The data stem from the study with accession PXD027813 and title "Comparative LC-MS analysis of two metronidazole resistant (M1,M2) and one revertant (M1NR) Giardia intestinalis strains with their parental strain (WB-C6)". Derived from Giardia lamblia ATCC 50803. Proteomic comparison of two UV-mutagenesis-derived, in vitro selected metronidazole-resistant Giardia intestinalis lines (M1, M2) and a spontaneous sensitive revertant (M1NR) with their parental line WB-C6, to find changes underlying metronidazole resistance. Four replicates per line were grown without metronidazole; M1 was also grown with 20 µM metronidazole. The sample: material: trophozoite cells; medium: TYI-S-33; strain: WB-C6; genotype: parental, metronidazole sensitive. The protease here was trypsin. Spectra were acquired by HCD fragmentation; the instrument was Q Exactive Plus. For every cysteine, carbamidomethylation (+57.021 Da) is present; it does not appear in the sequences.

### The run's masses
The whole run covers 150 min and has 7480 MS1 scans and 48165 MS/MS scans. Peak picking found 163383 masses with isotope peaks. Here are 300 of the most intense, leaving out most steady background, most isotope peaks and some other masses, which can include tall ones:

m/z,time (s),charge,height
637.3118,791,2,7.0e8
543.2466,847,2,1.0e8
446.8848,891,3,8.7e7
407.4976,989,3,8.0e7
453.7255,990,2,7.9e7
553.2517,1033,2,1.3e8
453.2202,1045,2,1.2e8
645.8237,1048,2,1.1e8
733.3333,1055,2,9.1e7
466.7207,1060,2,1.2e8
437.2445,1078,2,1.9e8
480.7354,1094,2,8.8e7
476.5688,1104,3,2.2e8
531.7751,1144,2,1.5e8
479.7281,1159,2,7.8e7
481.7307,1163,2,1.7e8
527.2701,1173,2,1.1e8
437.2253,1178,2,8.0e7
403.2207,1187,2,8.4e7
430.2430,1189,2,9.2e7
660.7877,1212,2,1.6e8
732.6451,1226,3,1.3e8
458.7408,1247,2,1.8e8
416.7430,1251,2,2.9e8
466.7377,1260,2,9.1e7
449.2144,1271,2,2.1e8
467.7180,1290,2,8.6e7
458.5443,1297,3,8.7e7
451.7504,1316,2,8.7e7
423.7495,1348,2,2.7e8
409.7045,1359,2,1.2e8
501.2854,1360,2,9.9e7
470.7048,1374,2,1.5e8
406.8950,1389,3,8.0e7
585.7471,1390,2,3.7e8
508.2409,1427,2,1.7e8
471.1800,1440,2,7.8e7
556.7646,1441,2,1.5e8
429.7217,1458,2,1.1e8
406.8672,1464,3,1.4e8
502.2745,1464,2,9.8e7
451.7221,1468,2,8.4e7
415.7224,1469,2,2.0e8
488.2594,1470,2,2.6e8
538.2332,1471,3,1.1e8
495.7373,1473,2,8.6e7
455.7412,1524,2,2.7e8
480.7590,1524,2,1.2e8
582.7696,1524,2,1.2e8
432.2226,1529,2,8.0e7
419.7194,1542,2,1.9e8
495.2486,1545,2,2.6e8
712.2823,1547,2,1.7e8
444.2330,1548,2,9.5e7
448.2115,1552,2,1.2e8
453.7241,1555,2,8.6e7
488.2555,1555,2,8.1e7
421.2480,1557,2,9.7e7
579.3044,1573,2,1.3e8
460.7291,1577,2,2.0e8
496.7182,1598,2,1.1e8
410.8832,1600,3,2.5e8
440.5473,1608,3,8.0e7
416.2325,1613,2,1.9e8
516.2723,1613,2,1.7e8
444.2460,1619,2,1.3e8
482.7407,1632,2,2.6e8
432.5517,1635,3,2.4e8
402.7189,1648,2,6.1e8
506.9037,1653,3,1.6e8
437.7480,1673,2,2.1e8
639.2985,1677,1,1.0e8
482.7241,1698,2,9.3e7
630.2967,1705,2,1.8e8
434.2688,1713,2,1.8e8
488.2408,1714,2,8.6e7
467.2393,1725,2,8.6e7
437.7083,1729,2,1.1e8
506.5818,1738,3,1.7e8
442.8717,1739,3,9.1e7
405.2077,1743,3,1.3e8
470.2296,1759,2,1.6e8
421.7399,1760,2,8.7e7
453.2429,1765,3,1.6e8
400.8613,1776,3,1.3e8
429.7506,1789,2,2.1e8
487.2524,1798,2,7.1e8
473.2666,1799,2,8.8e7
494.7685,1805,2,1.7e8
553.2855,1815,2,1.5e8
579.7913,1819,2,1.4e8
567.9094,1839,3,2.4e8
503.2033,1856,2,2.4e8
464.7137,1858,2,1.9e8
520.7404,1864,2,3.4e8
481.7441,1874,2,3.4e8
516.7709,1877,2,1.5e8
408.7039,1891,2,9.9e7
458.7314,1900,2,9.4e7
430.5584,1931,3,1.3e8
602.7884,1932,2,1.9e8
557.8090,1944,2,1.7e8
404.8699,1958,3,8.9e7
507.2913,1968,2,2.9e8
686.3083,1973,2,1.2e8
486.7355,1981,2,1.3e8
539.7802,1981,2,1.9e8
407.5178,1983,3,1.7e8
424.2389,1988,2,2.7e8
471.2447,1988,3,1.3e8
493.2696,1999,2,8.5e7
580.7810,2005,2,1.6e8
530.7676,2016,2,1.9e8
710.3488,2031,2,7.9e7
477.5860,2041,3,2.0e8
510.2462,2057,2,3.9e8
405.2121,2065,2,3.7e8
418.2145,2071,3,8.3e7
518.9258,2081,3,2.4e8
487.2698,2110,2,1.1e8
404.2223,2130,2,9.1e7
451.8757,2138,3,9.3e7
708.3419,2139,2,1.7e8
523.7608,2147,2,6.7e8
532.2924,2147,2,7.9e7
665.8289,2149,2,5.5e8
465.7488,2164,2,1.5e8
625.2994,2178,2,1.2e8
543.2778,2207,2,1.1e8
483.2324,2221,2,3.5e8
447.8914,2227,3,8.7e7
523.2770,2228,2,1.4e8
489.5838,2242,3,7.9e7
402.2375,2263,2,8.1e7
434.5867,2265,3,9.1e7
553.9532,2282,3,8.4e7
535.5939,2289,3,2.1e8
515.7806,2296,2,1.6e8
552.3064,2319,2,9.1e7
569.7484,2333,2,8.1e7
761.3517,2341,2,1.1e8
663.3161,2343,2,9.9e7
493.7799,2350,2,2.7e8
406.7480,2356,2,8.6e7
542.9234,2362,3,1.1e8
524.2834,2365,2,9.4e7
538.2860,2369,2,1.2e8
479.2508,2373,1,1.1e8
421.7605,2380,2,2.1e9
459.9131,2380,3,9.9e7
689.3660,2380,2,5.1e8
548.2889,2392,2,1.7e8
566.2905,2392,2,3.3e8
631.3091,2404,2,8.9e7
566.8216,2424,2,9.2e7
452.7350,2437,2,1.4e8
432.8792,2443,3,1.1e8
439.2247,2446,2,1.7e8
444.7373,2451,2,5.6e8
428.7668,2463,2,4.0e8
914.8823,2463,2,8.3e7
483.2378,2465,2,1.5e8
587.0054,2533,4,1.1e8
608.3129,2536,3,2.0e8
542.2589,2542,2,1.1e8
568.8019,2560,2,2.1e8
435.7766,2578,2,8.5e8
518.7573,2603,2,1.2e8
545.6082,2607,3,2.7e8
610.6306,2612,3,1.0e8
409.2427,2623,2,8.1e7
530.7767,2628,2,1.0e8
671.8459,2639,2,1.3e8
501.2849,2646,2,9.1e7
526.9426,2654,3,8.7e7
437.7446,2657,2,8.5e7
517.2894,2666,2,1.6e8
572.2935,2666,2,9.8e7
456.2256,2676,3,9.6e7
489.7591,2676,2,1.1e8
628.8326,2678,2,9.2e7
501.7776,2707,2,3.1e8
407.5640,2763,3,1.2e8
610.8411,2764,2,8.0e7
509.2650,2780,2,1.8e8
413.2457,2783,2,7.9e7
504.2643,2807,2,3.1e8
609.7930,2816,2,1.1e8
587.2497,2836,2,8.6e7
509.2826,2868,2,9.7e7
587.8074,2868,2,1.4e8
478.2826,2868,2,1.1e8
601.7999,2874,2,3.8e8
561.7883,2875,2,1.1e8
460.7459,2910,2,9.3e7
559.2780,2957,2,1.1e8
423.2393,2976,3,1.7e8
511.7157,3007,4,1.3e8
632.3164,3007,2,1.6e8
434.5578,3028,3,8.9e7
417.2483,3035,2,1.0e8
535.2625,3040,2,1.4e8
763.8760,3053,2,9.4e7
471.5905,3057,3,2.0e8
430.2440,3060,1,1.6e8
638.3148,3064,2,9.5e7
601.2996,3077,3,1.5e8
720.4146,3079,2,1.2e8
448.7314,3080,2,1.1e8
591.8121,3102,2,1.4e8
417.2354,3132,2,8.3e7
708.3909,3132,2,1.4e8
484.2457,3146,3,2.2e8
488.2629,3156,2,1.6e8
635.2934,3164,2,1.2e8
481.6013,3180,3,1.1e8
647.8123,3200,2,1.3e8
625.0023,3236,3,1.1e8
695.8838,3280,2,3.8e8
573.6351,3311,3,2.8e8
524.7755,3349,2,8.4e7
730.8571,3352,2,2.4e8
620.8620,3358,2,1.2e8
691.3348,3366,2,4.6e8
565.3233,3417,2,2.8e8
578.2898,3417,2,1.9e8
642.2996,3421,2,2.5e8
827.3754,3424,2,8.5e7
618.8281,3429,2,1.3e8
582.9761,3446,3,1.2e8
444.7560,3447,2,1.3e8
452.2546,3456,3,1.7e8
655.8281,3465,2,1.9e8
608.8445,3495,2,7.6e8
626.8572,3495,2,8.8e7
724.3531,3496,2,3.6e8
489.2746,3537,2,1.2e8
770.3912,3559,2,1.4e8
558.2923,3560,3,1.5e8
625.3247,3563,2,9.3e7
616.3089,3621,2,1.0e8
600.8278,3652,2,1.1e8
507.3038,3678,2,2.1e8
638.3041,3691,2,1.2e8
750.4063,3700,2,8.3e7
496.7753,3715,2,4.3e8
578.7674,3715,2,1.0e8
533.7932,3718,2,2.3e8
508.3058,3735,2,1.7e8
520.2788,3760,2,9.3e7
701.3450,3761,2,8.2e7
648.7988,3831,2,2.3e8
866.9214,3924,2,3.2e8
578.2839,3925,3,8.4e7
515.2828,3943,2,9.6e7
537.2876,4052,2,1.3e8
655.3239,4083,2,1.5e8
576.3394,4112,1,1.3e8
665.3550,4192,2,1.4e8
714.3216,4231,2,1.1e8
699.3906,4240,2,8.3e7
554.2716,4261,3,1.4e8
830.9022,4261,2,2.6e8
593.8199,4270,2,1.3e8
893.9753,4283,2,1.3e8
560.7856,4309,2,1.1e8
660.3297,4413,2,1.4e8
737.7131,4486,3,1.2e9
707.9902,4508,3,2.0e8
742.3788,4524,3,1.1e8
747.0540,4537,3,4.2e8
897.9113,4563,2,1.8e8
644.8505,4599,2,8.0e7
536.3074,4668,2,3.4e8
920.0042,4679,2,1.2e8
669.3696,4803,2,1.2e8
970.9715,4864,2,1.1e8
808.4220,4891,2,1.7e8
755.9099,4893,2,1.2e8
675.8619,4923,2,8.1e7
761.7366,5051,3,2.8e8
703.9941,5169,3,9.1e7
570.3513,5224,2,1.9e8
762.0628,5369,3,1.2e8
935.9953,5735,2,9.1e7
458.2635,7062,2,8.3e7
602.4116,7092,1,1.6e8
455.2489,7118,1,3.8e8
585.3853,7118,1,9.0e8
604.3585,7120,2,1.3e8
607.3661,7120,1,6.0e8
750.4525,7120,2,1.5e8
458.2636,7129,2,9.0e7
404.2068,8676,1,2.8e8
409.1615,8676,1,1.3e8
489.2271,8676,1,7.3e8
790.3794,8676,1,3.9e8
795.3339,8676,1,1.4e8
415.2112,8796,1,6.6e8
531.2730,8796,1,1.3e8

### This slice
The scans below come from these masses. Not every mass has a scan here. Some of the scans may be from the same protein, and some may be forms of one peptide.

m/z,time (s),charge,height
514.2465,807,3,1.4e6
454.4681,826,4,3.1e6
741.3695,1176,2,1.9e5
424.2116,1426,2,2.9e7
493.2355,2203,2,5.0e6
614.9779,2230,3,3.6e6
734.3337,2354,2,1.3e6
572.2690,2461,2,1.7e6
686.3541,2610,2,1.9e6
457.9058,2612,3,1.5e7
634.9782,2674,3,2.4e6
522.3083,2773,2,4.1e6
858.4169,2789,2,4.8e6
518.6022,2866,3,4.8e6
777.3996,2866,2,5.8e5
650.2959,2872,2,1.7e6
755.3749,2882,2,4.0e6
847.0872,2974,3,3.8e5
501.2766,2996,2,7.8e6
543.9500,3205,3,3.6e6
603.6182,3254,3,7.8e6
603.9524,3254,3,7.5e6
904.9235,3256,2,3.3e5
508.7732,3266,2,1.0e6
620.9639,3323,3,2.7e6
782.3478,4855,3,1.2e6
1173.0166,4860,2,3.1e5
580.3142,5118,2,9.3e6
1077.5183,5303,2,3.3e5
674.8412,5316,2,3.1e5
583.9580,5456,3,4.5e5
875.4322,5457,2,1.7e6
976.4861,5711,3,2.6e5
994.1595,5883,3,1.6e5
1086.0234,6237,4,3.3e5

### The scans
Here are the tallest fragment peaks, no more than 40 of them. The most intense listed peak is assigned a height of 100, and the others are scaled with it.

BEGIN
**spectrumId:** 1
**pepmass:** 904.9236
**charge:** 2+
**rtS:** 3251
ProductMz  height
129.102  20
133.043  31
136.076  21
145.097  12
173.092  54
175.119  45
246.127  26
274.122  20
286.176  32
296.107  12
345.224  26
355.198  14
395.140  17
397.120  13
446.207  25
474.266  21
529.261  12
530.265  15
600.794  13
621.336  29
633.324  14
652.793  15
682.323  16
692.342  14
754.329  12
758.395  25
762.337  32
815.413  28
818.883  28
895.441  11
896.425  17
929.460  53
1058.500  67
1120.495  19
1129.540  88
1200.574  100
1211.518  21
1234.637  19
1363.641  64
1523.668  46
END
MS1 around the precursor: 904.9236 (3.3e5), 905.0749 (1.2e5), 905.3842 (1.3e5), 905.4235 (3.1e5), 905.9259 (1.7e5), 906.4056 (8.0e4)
Sequences that fit:
#1 TALCYAAENGHFEAVR: 0.99
Protein: Ankyrin repeat protein 1 (GL50803_005188, A8B595)
Explained peaks: 133.043 = Imm-C(cam), 136.076 = Imm-Y, 145.097 = a2, 173.092 = b2, 175.119 = y1, 246.127 = LC-CO internal, 274.122 = LC internal, 286.176 = b3, 345.224 = y3, 395.140 = CYA internal, 446.207 = b4, 474.266 = y4, 600.794 = y11^2, 621.336 = y5, 682.323 = y12^2, 758.395 = y6, 762.337 = y13^2, 815.413 = y7, 818.883 = y14^2, 929.460 = y8, 1058.500 = y9, 1129.540 = y10, 1200.574 = y11, 1363.641 = y12, 1523.668 = y13

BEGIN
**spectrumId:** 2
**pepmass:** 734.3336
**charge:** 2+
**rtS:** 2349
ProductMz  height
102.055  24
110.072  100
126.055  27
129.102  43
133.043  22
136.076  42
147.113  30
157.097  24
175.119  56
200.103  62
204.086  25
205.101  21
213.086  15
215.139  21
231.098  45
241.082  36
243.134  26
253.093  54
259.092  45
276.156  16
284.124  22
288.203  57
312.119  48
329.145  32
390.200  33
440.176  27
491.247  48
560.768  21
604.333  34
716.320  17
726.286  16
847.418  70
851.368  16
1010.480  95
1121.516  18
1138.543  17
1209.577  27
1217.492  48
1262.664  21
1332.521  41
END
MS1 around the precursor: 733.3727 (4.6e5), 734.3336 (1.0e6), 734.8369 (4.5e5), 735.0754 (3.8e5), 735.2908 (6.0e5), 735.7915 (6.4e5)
Sequences that fit:
#1 EEAQYNELTNEK: 0.99
Protein: Uncharacterized protein (GL50803_0086815, A8B4V3)
Explained peaks: 102.055 = a1, 129.102 = y1-H2O, 136.076 = Imm-Y, 147.113 = y1, 200.103 = AQ internal, 215.139 = LT internal, 231.098 = a2, 241.082 = b2-H2O, 243.134 = EL internal, 259.092 = b2, 276.156 = y2, 312.119 = b3-H2O, 329.145 = EAQ internal, 390.200 = y3, 440.176 = b4-H2O, 491.247 = y4, 560.768 = y9-H2O^2, 604.333 = y5, 847.418 = y7, 1010.480 = y8, 1121.516 = y9-NH3, 1138.543 = y9, 1209.577 = y10

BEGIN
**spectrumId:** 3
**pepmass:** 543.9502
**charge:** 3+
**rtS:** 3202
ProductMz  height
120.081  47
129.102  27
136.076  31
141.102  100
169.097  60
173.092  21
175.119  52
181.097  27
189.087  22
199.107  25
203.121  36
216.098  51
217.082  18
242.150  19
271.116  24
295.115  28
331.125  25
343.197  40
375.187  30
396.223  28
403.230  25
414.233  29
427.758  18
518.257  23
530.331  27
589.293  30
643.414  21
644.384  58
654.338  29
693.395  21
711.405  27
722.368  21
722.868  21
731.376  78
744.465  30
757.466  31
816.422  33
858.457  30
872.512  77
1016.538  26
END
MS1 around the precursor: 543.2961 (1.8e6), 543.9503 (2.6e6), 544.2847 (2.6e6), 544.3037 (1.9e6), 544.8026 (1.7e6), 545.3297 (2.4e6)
Sequences that fit:
#1 PAPGPGHTVNLADLDR: 0.99
Protein: Ankyrin repeat protein 1 (GL50803_005188, A8B595)
Explained peaks: 141.102 = a2, 169.097 = b2, 175.119 = y1, 403.230 = y3, 518.257 = y4, 589.293 = y5, 654.338 = y12^2, 722.368 = y14-H2O^2, 722.868 = y14-NH3^2, 731.376 = y14^2, 816.422 = y7, 1016.538 = y9

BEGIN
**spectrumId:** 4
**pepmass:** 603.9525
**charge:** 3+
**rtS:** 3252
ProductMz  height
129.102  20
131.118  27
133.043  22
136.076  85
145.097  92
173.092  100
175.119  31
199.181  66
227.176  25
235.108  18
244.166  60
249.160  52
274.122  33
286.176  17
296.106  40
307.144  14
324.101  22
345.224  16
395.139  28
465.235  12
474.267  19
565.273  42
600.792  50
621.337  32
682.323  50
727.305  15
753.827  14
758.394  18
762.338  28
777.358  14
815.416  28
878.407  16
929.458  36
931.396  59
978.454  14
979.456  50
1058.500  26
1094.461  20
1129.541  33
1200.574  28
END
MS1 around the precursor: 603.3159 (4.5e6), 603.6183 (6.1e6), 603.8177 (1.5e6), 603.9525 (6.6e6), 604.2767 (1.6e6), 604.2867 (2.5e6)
Sequences that fit:
#1 TALCYAAENGHFEAVR selected as M+1: 0.99
Protein: Ankyrin repeat protein 1 (GL50803_005188, A8B595)
Explained peaks: 133.043 = Imm-C(cam), 136.076 = Imm-Y, 145.097 = a2, 173.092 = b2, 175.119 = y1, 235.108 = YA internal, 274.122 = LC internal, 286.176 = b3, 296.106 = CY-CO internal, 324.101 = CY internal, 345.224 = y3, 395.139 = CYA internal, 465.235 = y8^2, 474.267 = y4, 565.273 = y10^2, 600.792 = y11^2, 621.337 = y5, 682.323 = y12^2, 753.827 = y13-NH3^2, 758.394 = y6, 762.338 = y13^2, 815.416 = y7, 929.458 = y8, 1058.500 = y9, 1129.541 = y10, 1200.574 = y11

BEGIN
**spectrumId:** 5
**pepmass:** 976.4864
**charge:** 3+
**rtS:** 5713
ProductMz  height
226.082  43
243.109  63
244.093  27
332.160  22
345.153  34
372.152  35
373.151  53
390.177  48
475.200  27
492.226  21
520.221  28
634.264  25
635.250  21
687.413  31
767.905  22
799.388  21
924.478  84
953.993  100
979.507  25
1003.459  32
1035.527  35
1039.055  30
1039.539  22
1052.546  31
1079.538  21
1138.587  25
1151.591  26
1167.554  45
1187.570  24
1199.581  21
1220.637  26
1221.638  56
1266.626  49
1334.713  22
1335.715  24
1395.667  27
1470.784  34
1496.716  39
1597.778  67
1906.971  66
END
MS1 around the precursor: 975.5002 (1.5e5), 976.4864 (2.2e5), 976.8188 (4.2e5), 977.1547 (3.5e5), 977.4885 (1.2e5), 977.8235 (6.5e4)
Sequences that fit:
#1 QNFFDGAAGLPVITTEVDQPDHDTLVK: 0.90
Protein: Uncharacterized protein (GL50803_0086815, A8B4V3)
Explained peaks: 226.082 = b2-NH3, 243.109 = b2, 244.093 = DQ internal, 373.151 = b3-NH3, 390.177 = b3, 520.221 = b4-NH3, 634.264 = b5-H2O, 635.250 = b5-NH3, 799.388 = y14^2, 924.478 = y8, 953.993 = y17^2, 1003.459 = b10-H2O, 1035.527 = y9-NH3, 1039.055 = y19^2, 1052.546 = y9, 1138.587 = y22^2, 1167.554 = y10, 1187.570 = y23-NH3^2, 1199.581 = b12-H2O, 1266.626 = y11, 1395.667 = y12, 1496.716 = y13, 1597.778 = y14, 1906.971 = y17

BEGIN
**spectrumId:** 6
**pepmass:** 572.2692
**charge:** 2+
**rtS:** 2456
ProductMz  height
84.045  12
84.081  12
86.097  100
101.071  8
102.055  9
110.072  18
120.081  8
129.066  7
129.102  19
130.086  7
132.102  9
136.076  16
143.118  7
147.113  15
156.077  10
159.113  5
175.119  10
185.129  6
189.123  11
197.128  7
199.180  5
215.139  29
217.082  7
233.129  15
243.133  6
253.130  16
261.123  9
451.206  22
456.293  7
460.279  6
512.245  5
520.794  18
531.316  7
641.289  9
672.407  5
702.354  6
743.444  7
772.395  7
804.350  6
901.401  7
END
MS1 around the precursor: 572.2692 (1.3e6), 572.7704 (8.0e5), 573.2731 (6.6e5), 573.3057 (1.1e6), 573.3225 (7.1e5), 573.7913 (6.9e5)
Sequences that fit:
#1 EIPYEGTTPH: 0.99
Protein: Uncharacterized protein (GL50803_0086815, A8B4V3)
Explained peaks: 84.045 = Imm-E-H2O, 86.097 = Imm-L/I, 102.055 = a1, 110.072 = Imm-H, 136.076 = Imm-Y, 156.077 = y1, 215.139 = a2, 233.129 = PY-CO internal, 243.133 = b2, 253.130 = y2, 261.123 = PY internal, 451.206 = y8^2, 512.245 = y5, 641.289 = y6, 804.350 = y7, 901.401 = y8

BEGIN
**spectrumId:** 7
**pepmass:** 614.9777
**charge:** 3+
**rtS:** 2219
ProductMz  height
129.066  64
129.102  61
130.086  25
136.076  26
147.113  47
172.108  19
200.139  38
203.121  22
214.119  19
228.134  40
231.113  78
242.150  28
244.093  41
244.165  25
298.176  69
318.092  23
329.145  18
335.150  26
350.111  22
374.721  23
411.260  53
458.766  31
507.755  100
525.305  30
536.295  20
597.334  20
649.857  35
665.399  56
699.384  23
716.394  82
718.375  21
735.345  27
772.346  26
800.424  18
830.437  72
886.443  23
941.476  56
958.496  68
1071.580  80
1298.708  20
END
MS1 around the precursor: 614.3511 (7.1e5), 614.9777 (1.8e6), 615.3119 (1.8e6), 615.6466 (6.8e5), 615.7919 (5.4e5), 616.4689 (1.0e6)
Sequences that fit:
#1 AGDSDVNIIQNPNETKK: 0.99
Protein: Ankyrin repeat protein 1 (GL50803_005188, A8B595)
Explained peaks: 129.066 = b2, 129.102 = y1-H2O, 130.086 = y1-NH3, 147.113 = y1, 200.139 = NI-CO internal, 214.119 = VN internal, 228.134 = NI internal, 242.150 = IQ internal, 244.093 = b3, 318.092 = DSD internal, 329.145 = DVN internal, 536.295 = y9^2, 649.857 = y11^2, 716.394 = y6, 772.346 = b8, 800.424 = y14^2, 830.437 = y7, 886.443 = y16^2, 941.476 = y8-NH3, 958.496 = y8, 1071.580 = y9, 1298.708 = y11

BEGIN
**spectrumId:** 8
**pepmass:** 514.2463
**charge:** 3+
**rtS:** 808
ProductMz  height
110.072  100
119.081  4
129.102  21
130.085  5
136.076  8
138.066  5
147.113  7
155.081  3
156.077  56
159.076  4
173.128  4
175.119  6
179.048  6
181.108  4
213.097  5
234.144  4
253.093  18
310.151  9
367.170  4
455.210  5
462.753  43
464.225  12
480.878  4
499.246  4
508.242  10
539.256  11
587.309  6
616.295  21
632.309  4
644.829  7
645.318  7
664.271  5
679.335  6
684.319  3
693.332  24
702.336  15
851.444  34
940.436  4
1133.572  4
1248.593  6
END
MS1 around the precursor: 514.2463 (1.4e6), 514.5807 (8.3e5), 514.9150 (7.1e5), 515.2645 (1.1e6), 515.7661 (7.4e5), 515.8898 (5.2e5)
Sequences that fit:
#1 HDDSAQVRPAPGPGH: 0.99
Protein: Ankyrin repeat protein 1 (GL50803_005188, A8B595)
Explained peaks: 110.072 = Imm-H, 138.066 = y1-H2O, 155.081 = PG internal, 156.077 = y1, 159.076 = SA internal, 213.097 = y2, 253.093 = b2, 310.151 = y3, 367.170 = y4, 455.210 = b8^2, 464.225 = y5, 508.242 = parent-H2O^3, 539.256 = b10^2, 587.309 = y12^2, 616.295 = b12^2, 632.309 = y7, 644.829 = y13^2, 684.319 = b14-H2O^2, 693.332 = b14^2, 702.336 = y14^2

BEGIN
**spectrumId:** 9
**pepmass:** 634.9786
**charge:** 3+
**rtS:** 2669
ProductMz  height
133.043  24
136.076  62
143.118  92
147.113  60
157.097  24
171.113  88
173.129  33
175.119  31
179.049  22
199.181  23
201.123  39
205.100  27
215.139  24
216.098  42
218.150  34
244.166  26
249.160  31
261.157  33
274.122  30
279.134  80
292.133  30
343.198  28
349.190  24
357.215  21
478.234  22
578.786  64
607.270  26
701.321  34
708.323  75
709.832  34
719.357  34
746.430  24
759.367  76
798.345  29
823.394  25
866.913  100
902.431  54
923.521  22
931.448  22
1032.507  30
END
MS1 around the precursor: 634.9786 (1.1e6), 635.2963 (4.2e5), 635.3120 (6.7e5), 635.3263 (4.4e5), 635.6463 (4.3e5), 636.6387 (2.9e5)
Sequences that fit:
#1 VASQVDRDPNITEEMAK: 0.99
Protein: Uncharacterized protein (GL50803_0086815, A8B4V3)
Explained peaks: 143.118 = a2, 147.113 = y1, 171.113 = b2, 201.123 = y2-NH3, 215.139 = IT internal, 216.098 = SQ internal, 218.150 = y2, 349.190 = y3, 478.234 = y4, 607.270 = y5, 701.321 = y12-NH3^2, 708.323 = y6, 709.832 = y12^2, 759.367 = y13^2, 823.394 = y14^2, 866.913 = y15^2, 902.431 = y16^2, 1032.507 = y9

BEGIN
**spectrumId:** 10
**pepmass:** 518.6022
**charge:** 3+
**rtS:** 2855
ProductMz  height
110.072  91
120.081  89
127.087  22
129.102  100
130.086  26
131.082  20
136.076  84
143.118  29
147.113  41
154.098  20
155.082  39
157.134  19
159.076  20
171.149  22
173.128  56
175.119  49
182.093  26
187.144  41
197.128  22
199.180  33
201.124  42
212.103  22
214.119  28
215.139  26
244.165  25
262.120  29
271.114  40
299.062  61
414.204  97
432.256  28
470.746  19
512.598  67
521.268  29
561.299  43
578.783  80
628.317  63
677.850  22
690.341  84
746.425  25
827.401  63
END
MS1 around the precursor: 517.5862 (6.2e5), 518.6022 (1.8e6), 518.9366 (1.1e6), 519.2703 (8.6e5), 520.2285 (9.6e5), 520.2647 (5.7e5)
Sequences that fit:
#1 QAVVDTLHEEGISR: 0.99
Protein: Uncharacterized protein (GL50803_0086815, A8B4V3)
Explained peaks: 110.072 = Imm-H, 173.128 = IS-CO internal, 175.119 = y1, 182.093 = b2-H2O, 187.144 = TL-CO internal, 197.128 = TL-H2O internal, 201.124 = IS internal, 215.139 = TL internal, 414.204 = y7^2, 432.256 = y4, 470.746 = y8^2, 512.598 = parent-H2O^3, 521.268 = y9^2, 561.299 = y5, 578.783 = y10^2, 628.317 = y11^2, 677.850 = y12^2, 690.341 = y6, 827.401 = y7

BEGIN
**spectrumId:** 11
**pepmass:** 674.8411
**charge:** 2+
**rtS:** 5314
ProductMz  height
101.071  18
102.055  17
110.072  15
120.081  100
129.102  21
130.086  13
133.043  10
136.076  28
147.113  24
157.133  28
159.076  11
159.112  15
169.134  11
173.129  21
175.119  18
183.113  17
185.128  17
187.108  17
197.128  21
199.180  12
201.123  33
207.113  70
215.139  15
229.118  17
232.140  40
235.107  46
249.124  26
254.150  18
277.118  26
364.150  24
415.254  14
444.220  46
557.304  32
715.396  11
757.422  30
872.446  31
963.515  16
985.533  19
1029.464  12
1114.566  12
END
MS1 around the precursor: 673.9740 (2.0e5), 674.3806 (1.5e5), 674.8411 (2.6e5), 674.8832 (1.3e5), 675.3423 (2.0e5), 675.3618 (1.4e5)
Sequences that fit:
#1 SFELDSILPDGR: 0.99
Protein: Ankyrin repeat protein 1 (GL50803_005188, A8B595)
Explained peaks: 102.055 = Imm-E, 120.081 = Imm-F, 173.129 = SI-CO internal, 175.119 = y1, 183.113 = SI-H2O internal, 201.123 = SI internal, 207.113 = a2, 229.118 = LD internal, 232.140 = y2, 235.107 = b2, 249.124 = FE-CO internal, 277.118 = FE internal, 364.150 = b3, 444.220 = y4, 557.304 = y5, 757.422 = y7, 872.446 = y8, 985.533 = y9, 1114.566 = y10

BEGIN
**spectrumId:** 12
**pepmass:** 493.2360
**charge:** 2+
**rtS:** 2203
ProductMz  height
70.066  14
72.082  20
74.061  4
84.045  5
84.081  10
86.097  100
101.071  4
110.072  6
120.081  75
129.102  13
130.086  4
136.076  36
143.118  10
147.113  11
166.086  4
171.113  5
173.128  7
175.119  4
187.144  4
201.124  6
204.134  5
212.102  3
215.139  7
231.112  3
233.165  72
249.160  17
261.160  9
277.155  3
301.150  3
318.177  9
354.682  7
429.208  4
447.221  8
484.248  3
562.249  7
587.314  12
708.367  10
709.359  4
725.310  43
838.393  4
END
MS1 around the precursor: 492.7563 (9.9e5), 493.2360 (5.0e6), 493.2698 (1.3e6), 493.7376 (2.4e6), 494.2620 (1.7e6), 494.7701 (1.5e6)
Sequences that fit:
#1 FIYDENGK: 0.99
Protein: Ankyrin repeat protein 1 (GL50803_005188, A8B595)
Explained peaks: 84.045 = Imm-E-H2O, 84.081 = Imm-K-NH3, 86.097 = Imm-L/I, 120.081 = Imm-F, 129.102 = y1-H2O, 130.086 = y1-NH3, 136.076 = Imm-Y, 147.113 = y1, 204.134 = y2, 233.165 = a2, 249.160 = IY-CO internal, 261.160 = b2, 277.155 = IY internal, 301.150 = y3-NH3, 318.177 = y3, 429.208 = y4-H2O, 447.221 = y4, 562.249 = y5, 725.310 = y6, 838.393 = y7

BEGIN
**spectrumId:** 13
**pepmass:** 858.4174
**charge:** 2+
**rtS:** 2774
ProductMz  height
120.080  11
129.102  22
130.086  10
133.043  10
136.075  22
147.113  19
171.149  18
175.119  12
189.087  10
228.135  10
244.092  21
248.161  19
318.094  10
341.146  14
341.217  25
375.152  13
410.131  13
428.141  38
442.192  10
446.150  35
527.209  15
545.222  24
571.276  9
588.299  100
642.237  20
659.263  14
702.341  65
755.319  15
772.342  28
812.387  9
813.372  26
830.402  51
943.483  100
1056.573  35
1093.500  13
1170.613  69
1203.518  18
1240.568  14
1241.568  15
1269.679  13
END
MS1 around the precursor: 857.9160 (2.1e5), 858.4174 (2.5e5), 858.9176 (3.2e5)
Sequences that fit:
#1 AGDSDVNIIQNPNETK selected as M+1: 0.99
Protein: Ankyrin repeat protein 1 (GL50803_005188, A8B595)
Explained peaks: 129.102 = y1-H2O, 130.086 = y1-NH3, 147.113 = y1, 228.135 = NI internal, 244.092 = b3, 248.161 = y2, 318.094 = DSD internal, 341.146 = PNE internal, 341.217 = NII internal, 428.141 = b5-H2O, 442.192 = PNET internal, 446.150 = b5, 527.209 = b6-H2O, 545.222 = b6, 571.276 = y5-NH3, 588.299 = y5, 642.237 = b7-NH3, 659.263 = b7, 702.341 = y6, 755.319 = b8-NH3, 772.342 = b8, 812.387 = y7-H2O, 813.372 = y7-NH3, 830.402 = y7, 943.483 = y8, 1056.573 = y9, 1170.613 = y10, 1269.679 = y11

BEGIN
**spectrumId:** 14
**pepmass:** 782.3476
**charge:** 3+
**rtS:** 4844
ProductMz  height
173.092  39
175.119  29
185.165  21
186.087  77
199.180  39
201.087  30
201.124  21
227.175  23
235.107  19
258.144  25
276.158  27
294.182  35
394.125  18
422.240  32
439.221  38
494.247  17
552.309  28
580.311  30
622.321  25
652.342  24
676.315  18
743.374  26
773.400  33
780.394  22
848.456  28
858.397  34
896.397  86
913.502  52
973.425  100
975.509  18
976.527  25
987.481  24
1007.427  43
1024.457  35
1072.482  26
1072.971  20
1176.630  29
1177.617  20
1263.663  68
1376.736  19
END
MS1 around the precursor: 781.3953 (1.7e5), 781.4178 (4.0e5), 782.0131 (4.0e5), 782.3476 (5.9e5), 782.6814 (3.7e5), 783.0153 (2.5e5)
Sequences that fit:
#1 AEPPVQSAYDDFQDNDLYEK selected as M+1: 0.90
Protein: Uncharacterized protein (GL50803_0086815, A8B4V3)
Explained peaks: 173.092 = a2, 201.087 = b2, 258.144 = y2-H2O, 276.158 = y2, 294.182 = PPV internal, 394.125 = YDD internal, 422.240 = PPVQ internal, 439.221 = y3, 552.309 = y4, 580.311 = PPVQSA internal, 622.321 = b6, 780.394 = b8, 896.397 = y7, 1007.427 = y8-NH3, 1024.457 = y8, 1072.482 = y18^2

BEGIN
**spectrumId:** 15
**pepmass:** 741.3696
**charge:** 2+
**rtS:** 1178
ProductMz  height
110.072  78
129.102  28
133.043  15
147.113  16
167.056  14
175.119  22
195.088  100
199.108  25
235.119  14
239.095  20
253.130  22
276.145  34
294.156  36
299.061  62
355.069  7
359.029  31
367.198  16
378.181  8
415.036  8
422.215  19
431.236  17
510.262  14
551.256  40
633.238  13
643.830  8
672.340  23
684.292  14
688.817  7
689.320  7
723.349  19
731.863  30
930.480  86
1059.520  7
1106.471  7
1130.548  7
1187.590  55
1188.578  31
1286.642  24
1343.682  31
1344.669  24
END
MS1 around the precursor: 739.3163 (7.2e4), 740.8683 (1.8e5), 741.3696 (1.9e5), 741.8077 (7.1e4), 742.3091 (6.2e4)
Sequences that fit:
#1 HGVGAEPSHVYTAR selected as M+1: 0.99
Protein: Ankyrin repeat protein 1 (GL50803_005188, A8B595)
Explained peaks: 110.072 = Imm-H, 175.119 = y1, 195.088 = b2, 276.145 = b3-H2O, 294.156 = b3, 422.215 = b5, 510.262 = y4, 551.256 = b6, 643.830 = y12^2, 672.340 = y13^2, 731.863 = parent-H2O^2, 930.480 = y8, 1059.520 = y9, 1130.548 = y10, 1187.590 = y11, 1286.642 = y12, 1343.682 = y13

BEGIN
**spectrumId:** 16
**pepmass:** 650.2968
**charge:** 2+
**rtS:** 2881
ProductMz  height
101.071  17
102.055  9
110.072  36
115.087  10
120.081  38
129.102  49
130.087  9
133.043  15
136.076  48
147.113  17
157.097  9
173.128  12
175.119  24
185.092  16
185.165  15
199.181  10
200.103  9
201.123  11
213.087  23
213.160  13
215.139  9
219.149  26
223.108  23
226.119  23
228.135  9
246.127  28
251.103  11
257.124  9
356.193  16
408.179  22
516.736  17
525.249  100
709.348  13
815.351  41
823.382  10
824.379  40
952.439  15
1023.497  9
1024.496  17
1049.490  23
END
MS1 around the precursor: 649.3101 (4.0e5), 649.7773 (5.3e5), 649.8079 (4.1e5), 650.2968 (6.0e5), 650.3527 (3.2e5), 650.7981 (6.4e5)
Sequences that fit:
#1 YSPQDEYLER: 0.99
Protein: Uncharacterized protein (GL50803_0086815, A8B4V3)
Explained peaks: 101.071 = Imm-Q, 102.055 = Imm-E, 136.076 = Imm-Y, 175.119 = y1, 223.108 = a2, 251.103 = b2, 516.736 = y8-NH3^2, 525.249 = y8^2, 709.348 = y5, 824.379 = y6, 952.439 = y7, 1049.490 = y8

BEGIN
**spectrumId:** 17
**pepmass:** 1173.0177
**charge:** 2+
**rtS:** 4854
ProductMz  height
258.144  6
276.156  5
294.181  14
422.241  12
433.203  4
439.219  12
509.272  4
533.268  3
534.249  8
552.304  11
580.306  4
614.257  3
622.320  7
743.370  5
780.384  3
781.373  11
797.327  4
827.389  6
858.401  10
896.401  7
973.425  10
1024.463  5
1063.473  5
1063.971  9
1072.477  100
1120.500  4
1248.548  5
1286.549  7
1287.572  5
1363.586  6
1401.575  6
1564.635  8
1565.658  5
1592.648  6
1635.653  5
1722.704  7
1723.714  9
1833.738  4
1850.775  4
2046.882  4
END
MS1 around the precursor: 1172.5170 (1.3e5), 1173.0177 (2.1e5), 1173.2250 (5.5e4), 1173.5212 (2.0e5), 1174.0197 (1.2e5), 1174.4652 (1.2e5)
Sequences that fit:
#1 AEPPVQSAYDDFQDNDLYEK selected as M+1: 0.99
Protein: Uncharacterized protein (GL50803_0086815, A8B4V3)
Explained peaks: 258.144 = y2-H2O, 276.156 = y2, 294.181 = PPV internal, 422.241 = PPVQ internal, 439.219 = y3, 509.272 = PPVQS internal, 552.304 = y4, 580.306 = PPVQSA internal, 622.320 = b6, 780.384 = b8, 781.373 = y6, 896.401 = y7, 1024.463 = y8, 1063.473 = y18-H2O^2, 1063.971 = y18-NH3^2, 1072.477 = y18^2, 1286.549 = y10, 1401.575 = y11, 1564.635 = y12, 1635.653 = y13, 1722.704 = y14, 1723.714 = y14+i, 1833.738 = y15-NH3, 1850.775 = y15, 2046.882 = y17

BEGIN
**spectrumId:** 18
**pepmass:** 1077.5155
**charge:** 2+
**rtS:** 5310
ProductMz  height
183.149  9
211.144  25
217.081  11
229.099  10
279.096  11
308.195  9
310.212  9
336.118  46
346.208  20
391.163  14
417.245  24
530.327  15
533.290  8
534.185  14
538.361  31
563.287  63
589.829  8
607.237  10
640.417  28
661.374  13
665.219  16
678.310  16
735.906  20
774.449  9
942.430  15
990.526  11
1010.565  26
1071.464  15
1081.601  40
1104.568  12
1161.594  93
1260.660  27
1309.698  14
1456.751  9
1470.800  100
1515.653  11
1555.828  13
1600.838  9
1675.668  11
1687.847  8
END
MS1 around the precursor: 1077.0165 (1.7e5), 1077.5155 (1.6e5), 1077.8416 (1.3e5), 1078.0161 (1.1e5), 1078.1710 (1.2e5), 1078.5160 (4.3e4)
Sequences that fit:
#1 YDGMSEPLVGNTDLMLAAQK selected as M+1: 0.99
Protein: Ankyrin repeat protein 1 (GL50803_005188, A8B595)
Explained peaks: 183.149 = PL-CO internal, 211.144 = PL internal, 217.081 = SE internal, 279.096 = b2, 310.212 = PLV internal, 336.118 = b3, 346.208 = y3, 417.245 = y4, 530.327 = y5, 661.374 = y6, 665.219 = b6-H2O, 735.906 = y14^2, 774.449 = y7, 990.526 = y9, 1104.568 = y10, 1161.594 = y11, 1260.660 = y12, 1470.800 = y14

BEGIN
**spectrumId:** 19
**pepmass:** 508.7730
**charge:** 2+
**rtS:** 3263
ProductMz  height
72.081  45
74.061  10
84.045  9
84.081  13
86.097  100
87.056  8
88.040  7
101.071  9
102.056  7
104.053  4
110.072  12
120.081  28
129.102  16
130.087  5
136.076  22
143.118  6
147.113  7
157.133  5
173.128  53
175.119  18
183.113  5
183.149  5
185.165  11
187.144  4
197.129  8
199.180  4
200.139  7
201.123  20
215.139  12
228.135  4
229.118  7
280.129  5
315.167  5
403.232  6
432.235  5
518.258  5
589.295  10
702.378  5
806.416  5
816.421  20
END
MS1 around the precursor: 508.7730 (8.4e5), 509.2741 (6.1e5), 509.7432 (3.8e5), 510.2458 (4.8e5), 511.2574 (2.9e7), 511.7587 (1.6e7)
Relative to scan 3, this peptide measures about 613.30 Da lighter. Recurring here: scan 3's y1, y3, y4, y5 and y7.
Sequences that fit:
#1 TVNLADLDR: 0.99
Protein: Ankyrin repeat protein 1 (GL50803_005188, A8B595)
Explained peaks: 72.081 = Imm-V, 74.061 = a1, 86.097 = Imm-L/I, 87.056 = Imm-N, 88.040 = Imm-D, 173.128 = a2, 175.119 = y1, 183.113 = b2-H2O, 200.139 = NL-CO internal, 201.123 = b2, 228.135 = NL internal, 229.118 = DL internal, 315.167 = b3, 403.232 = y3, 518.258 = y4, 589.295 = y5, 702.378 = y6, 816.421 = y7

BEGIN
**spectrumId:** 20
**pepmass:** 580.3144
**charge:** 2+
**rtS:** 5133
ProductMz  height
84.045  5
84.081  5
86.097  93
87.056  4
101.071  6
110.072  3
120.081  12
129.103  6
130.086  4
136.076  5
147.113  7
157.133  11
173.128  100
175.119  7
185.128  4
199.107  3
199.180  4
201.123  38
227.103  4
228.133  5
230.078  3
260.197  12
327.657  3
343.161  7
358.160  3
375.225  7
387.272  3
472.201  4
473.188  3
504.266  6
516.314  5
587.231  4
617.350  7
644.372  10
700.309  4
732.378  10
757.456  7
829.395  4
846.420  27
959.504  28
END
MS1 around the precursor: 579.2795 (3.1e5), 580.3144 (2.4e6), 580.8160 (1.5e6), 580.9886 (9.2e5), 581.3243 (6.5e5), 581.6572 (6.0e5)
Sequences that fit:
#1 SIINDLEDLK: 0.99
Protein: Ankyrin repeat protein 1 (GL50803_005188, A8B595)
Explained peaks: 84.045 = Imm-E-H2O, 84.081 = Imm-K-NH3, 86.097 = Imm-L/I, 87.056 = Imm-N, 129.103 = y1-H2O, 130.086 = y1-NH3, 147.113 = y1, 173.128 = a2, 201.123 = b2, 228.133 = IN internal, 230.078 = ND internal, 260.197 = y2, 343.161 = IND internal, 358.160 = DLE internal, 375.225 = y3, 472.201 = NDLE internal, 473.188 = DLED internal, 504.266 = y4, 617.350 = y5, 732.378 = y6, 829.395 = y7-NH3, 846.420 = y7, 959.504 = y8
Another precursor seems to contribute: ALPESASVTQLQELVR [z=3] - 175.119 = y1, 185.128 = b2, 387.272 = y3, 516.314 = y4, 644.372 = y5, 757.456 = y6

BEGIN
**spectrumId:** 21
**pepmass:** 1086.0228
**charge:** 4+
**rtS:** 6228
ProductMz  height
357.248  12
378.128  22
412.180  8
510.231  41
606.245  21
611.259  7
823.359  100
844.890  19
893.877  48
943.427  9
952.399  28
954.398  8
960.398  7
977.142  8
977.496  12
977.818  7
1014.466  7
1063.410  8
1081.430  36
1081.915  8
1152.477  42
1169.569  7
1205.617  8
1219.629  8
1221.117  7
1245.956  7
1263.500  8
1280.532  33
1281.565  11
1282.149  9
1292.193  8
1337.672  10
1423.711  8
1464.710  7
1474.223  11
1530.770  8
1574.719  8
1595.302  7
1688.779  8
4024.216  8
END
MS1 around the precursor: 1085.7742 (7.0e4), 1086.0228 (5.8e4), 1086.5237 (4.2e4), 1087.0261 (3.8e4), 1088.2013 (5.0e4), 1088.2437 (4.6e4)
Sequences that fit:
#1 FDDLDPSQLQNKPVIDIEHELNLGNTLQAEEPTDGYDR selected as M+2: 0.55
#2 another sequence or form: 0.45
Protein: Uncharacterized protein (GL50803_0086815, A8B4V3), if the peptide is right
Explained peaks: 378.128 = b3, 412.180 = y7^2, 510.231 = y4, 606.245 = b5, 823.359 = y7, 952.399 = y8, 1081.430 = y9, 1152.477 = y10, 1263.500 = y11-NH3, 1280.532 = y11, 1337.672 = b23^2, 1464.710 = b26-H2O^2

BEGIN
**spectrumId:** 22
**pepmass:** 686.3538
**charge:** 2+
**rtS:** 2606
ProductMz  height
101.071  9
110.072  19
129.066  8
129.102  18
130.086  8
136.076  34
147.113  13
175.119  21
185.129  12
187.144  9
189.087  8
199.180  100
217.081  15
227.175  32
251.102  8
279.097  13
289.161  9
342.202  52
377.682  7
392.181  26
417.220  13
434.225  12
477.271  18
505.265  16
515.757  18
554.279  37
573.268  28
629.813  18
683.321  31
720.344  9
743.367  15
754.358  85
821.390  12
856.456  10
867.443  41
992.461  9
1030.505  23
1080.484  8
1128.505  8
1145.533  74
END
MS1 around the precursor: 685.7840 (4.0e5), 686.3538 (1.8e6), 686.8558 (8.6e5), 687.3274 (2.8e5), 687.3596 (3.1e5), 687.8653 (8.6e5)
Sequences that fit:
#1 IIDYLAEHQNR: 0.99
Protein: Ankyrin repeat protein 1 (GL50803_005188, A8B595)
Explained peaks: 101.071 = Imm-Q, 110.072 = Imm-H, 136.076 = Imm-Y, 175.119 = y1, 185.129 = LA internal, 199.180 = a2, 227.175 = b2, 251.102 = DY-CO internal, 279.097 = DY internal, 289.161 = y2, 342.202 = b3, 377.682 = y6^2, 392.181 = IDY internal, 417.220 = y3, 434.225 = y7^2, 477.271 = a4, 505.265 = b4, 515.757 = y8^2, 554.279 = y4, 573.268 = y9^2, 629.813 = y10^2, 683.321 = y5, 754.358 = y6, 867.443 = y7, 1030.505 = y8, 1128.505 = y9-NH3, 1145.533 = y9

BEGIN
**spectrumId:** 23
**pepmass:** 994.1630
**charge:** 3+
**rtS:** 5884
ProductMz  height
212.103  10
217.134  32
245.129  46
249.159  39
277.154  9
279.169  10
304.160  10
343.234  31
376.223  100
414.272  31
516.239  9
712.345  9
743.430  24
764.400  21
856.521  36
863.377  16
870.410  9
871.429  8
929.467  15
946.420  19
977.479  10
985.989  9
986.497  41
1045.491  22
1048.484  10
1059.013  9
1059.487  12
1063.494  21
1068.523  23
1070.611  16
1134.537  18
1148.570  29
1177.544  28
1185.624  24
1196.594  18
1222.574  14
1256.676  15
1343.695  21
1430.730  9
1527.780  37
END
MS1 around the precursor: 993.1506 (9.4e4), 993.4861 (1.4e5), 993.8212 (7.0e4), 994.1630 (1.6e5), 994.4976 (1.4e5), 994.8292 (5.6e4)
Sequences that fit:
#1 YIPGTTVDEYTVNPSSADDVIDLTAPVK: 0.90
Protein: Uncharacterized protein (GL50803_0086815, A8B4V3)
Explained peaks: 249.159 = a2, 277.154 = b2, 343.234 = y3, 414.272 = y4, 743.430 = y7, 764.400 = y15^2, 856.521 = y8, 1059.013 = y20-NH3^2, 1070.611 = y10, 1185.624 = y11, 1222.574 = b11-H2O, 1256.676 = y12, 1343.695 = y13, 1430.730 = y14, 1527.780 = y15

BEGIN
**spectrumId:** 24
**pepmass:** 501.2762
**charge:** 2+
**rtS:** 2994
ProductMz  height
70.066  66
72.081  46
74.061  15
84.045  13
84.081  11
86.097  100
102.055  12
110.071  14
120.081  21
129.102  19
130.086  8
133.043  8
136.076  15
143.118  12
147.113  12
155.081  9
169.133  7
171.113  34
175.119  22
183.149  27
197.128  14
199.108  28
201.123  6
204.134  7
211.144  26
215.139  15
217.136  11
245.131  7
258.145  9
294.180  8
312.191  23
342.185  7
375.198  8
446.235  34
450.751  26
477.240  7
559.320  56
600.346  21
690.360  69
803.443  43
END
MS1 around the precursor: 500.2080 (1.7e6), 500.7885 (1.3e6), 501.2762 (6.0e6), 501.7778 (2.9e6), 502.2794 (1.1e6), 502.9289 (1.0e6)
Sequences that fit:
#1 TPLMLAAER: 0.99
Protein: Ankyrin repeat protein 1 (GL50803_005188, A8B595)
Explained peaks: 70.066 = Imm-P, 74.061 = a1, 84.045 = Imm-E-H2O, 86.097 = Imm-L/I, 102.055 = Imm-E, 171.113 = a2, 175.119 = y1, 183.149 = PL-CO internal, 199.108 = b2, 211.144 = PL internal, 217.136 = LM-CO internal, 245.131 = LM internal, 294.180 = b3-H2O, 312.191 = b3, 342.185 = PLM internal, 375.198 = y3, 446.235 = y4, 450.751 = y8^2, 559.320 = y5, 690.360 = y6, 803.443 = y7

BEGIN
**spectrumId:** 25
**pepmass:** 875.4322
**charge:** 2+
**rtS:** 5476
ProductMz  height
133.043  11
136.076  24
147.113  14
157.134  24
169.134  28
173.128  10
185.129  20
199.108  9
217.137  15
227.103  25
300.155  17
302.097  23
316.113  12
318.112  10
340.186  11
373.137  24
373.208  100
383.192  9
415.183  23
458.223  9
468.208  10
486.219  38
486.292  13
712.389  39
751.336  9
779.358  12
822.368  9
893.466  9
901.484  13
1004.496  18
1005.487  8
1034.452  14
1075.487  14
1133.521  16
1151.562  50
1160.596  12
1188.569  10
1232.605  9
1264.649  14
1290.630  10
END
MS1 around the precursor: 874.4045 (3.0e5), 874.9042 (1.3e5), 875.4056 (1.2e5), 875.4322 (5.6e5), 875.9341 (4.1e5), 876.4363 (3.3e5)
Sequences that fit:
#1 ALDDAIFEYPEIPEK: 0.99
Protein: Uncharacterized protein (GL50803_0086815, A8B4V3)
Explained peaks: 136.076 = Imm-Y, 147.113 = y1, 157.134 = a2, 185.129 = b2, 199.108 = PE-CO internal, 227.103 = PE internal, 300.155 = b3, 302.097 = DDA internal, 340.186 = PEI internal, 373.208 = y3, 415.183 = b4, 458.223 = a5, 468.208 = b5-H2O, 486.219 = b5, 486.292 = y4, 712.389 = y6, 1004.496 = y8, 1151.562 = y9, 1264.649 = y10

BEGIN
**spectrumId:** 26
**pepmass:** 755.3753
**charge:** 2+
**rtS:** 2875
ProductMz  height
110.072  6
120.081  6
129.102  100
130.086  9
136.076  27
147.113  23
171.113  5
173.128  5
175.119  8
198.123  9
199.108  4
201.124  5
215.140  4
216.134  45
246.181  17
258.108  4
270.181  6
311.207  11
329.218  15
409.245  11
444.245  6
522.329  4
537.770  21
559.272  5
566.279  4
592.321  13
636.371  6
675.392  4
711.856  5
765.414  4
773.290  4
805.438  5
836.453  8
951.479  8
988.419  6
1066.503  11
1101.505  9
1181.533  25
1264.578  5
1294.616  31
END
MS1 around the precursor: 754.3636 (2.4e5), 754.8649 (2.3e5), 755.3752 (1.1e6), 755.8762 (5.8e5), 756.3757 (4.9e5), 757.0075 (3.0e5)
Sequences that fit:
#1 M[+15.9949]KM[+15.9949]EELHGLYVK: 0.65
#2 another sequence or form: 0.35
Protein: HhH-GPD domain-containing protein (GSB_14544, V6TRI1), if the peptide is right
Explained peaks: 110.072 = Imm-H, 129.102 = y1-H2O, 130.086 = y1-NH3, 136.076 = Imm-Y, 147.113 = y1, 246.181 = y2, 409.245 = y3, 522.329 = y4, 988.419 = b8, 1101.505 = b9, 1264.578 = b10

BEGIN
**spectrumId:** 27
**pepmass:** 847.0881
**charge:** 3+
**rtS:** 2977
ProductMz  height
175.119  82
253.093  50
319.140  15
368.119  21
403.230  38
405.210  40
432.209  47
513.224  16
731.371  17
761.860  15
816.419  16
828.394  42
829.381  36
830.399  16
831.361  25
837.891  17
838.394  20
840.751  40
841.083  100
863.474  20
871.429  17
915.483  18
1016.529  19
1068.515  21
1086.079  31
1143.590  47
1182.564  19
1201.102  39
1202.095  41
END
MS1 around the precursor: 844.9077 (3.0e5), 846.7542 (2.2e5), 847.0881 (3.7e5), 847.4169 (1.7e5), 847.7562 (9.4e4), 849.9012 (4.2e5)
Sequences that fit:
#1 HDDSAQVRPAPGPGHTVNLADLDR selected as M+1: 0.90
Protein: Ankyrin repeat protein 1 (GL50803_005188, A8B595)
Explained peaks: 175.119 = y1, 253.093 = b2, 368.119 = b3, 403.230 = y3, 731.371 = y14^2, 761.860 = b15^2, 816.419 = y7, 840.751 = parent-H2O^3, 841.083 = parent-NH3^3, 915.483 = y8, 1016.529 = y9, 1068.515 = b21^2, 1086.079 = y21^2, 1143.590 = y22^2, 1182.564 = b23^2, 1201.102 = y23^2

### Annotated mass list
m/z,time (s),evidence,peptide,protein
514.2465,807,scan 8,HDDSAQVRPAPGPGH,Ankyrin repeat protein 1 (A8B595)
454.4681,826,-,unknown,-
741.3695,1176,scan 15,HGVGAEPSHVYTAR selected as M+1,Ankyrin repeat protein 1 (A8B595)
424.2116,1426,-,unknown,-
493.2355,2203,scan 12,FIYDENGK,Ankyrin repeat protein 1 (A8B595)
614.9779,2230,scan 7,AGDSDVNIIQNPNETKK,Ankyrin repeat protein 1 (A8B595)
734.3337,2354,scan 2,EEAQYNELTNEK,Uncharacterized protein (A8B4V3)
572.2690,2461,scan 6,EIPYEGTTPH,Uncharacterized protein (A8B4V3)
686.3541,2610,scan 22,IIDYLAEHQNR,Ankyrin repeat protein 1 (A8B595)
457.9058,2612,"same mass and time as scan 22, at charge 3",IIDYLAEHQNR,Ankyrin repeat protein 1 (A8B595)
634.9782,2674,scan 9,VASQVDRDPNITEEMAK,Uncharacterized protein (A8B4V3)
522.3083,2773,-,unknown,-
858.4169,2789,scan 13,AGDSDVNIIQNPNETK selected as M+1,Ankyrin repeat protein 1 (A8B595)
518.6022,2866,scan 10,QAVVDTLHEEGISR,Uncharacterized protein (A8B4V3)
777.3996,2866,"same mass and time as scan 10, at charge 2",QAVVDTLHEEGISR,Uncharacterized protein (A8B4V3)
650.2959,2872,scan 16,YSPQDEYLER,Uncharacterized protein (A8B4V3)
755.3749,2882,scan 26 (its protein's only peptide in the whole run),M[+15.9949]KM[+15.9949]EELHGLYVK (uncertain),"HhH-GPD domain-containing protein (V6TRI1), if the peptide is right (rests on one peptide)"
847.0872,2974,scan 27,HDDSAQVRPAPGPGHTVNLADLDR selected as M+1,Ankyrin repeat protein 1 (A8B595)
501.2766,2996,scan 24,TPLMLAAER,Ankyrin repeat protein 1 (A8B595)
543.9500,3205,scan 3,PAPGPGHTVNLADLDR,Ankyrin repeat protein 1 (A8B595)
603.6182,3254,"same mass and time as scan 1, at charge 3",TALCYAAENGHFEAVR,Ankyrin repeat protein 1 (A8B595)
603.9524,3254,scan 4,TALCYAAENGHFEAVR selected as M+1,Ankyrin repeat protein 1 (A8B595)
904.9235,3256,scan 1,TALCYAAENGHFEAVR,Ankyrin repeat protein 1 (A8B595)
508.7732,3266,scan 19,TVNLADLDR,Ankyrin repeat protein 1 (A8B595)
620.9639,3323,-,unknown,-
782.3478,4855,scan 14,AEPPVQSAYDDFQDNDLYEK selected as M+1,Uncharacterized protein (A8B4V3)
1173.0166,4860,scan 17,AEPPVQSAYDDFQDNDLYEK selected as M+1,Uncharacterized protein (A8B4V3)
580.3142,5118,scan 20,SIINDLEDLK,Ankyrin repeat protein 1 (A8B595)
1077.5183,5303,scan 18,YDGMSEPLVGNTDLMLAAQK selected as M+1,Ankyrin repeat protein 1 (A8B595)
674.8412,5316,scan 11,SFELDSILPDGR,Ankyrin repeat protein 1 (A8B595)
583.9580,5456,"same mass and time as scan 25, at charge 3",ALDDAIFEYPEIPEK,Uncharacterized protein (A8B4V3)
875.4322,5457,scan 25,ALDDAIFEYPEIPEK,Uncharacterized protein (A8B4V3)
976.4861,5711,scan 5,QNFFDGAAGLPVITTEVDQPDHDTLVK,Uncharacterized protein (A8B4V3)
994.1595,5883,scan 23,YIPGTTVDEYTVNPSSADDVIDLTAPVK,Uncharacterized protein (A8B4V3)
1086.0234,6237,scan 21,FDDLDPSQLQNKPVIDIEHELNLGNTLQAEEPTDGYDR selected as M+2 (uncertain),"Uncharacterized protein (A8B4V3), if the peptide is right"

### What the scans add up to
- Scans 1, 3, 4, 7, 8, 11, 12, 13, 15, 18, 19, 20, 22, 24 and 27: 14 peptides of Ankyrin repeat protein 1 (GL50803_005188, A8B595). These scans cover residues 88-108, 123-146, 175-226, 297-320 and 332-351 of its 519 residues.
- Scans 2, 5, 6, 9, 10, 14, 16, 17, 23 and 25: 9 peptides of Uncharacterized protein (GL50803_0086815, A8B4V3). These scans cover residues 159-172, 242-261, 271-298, 459-473, 482-498, 658-667, 689-698, 822-848 and 977-988 of its 1216 residues. Scan 21 may belong here too.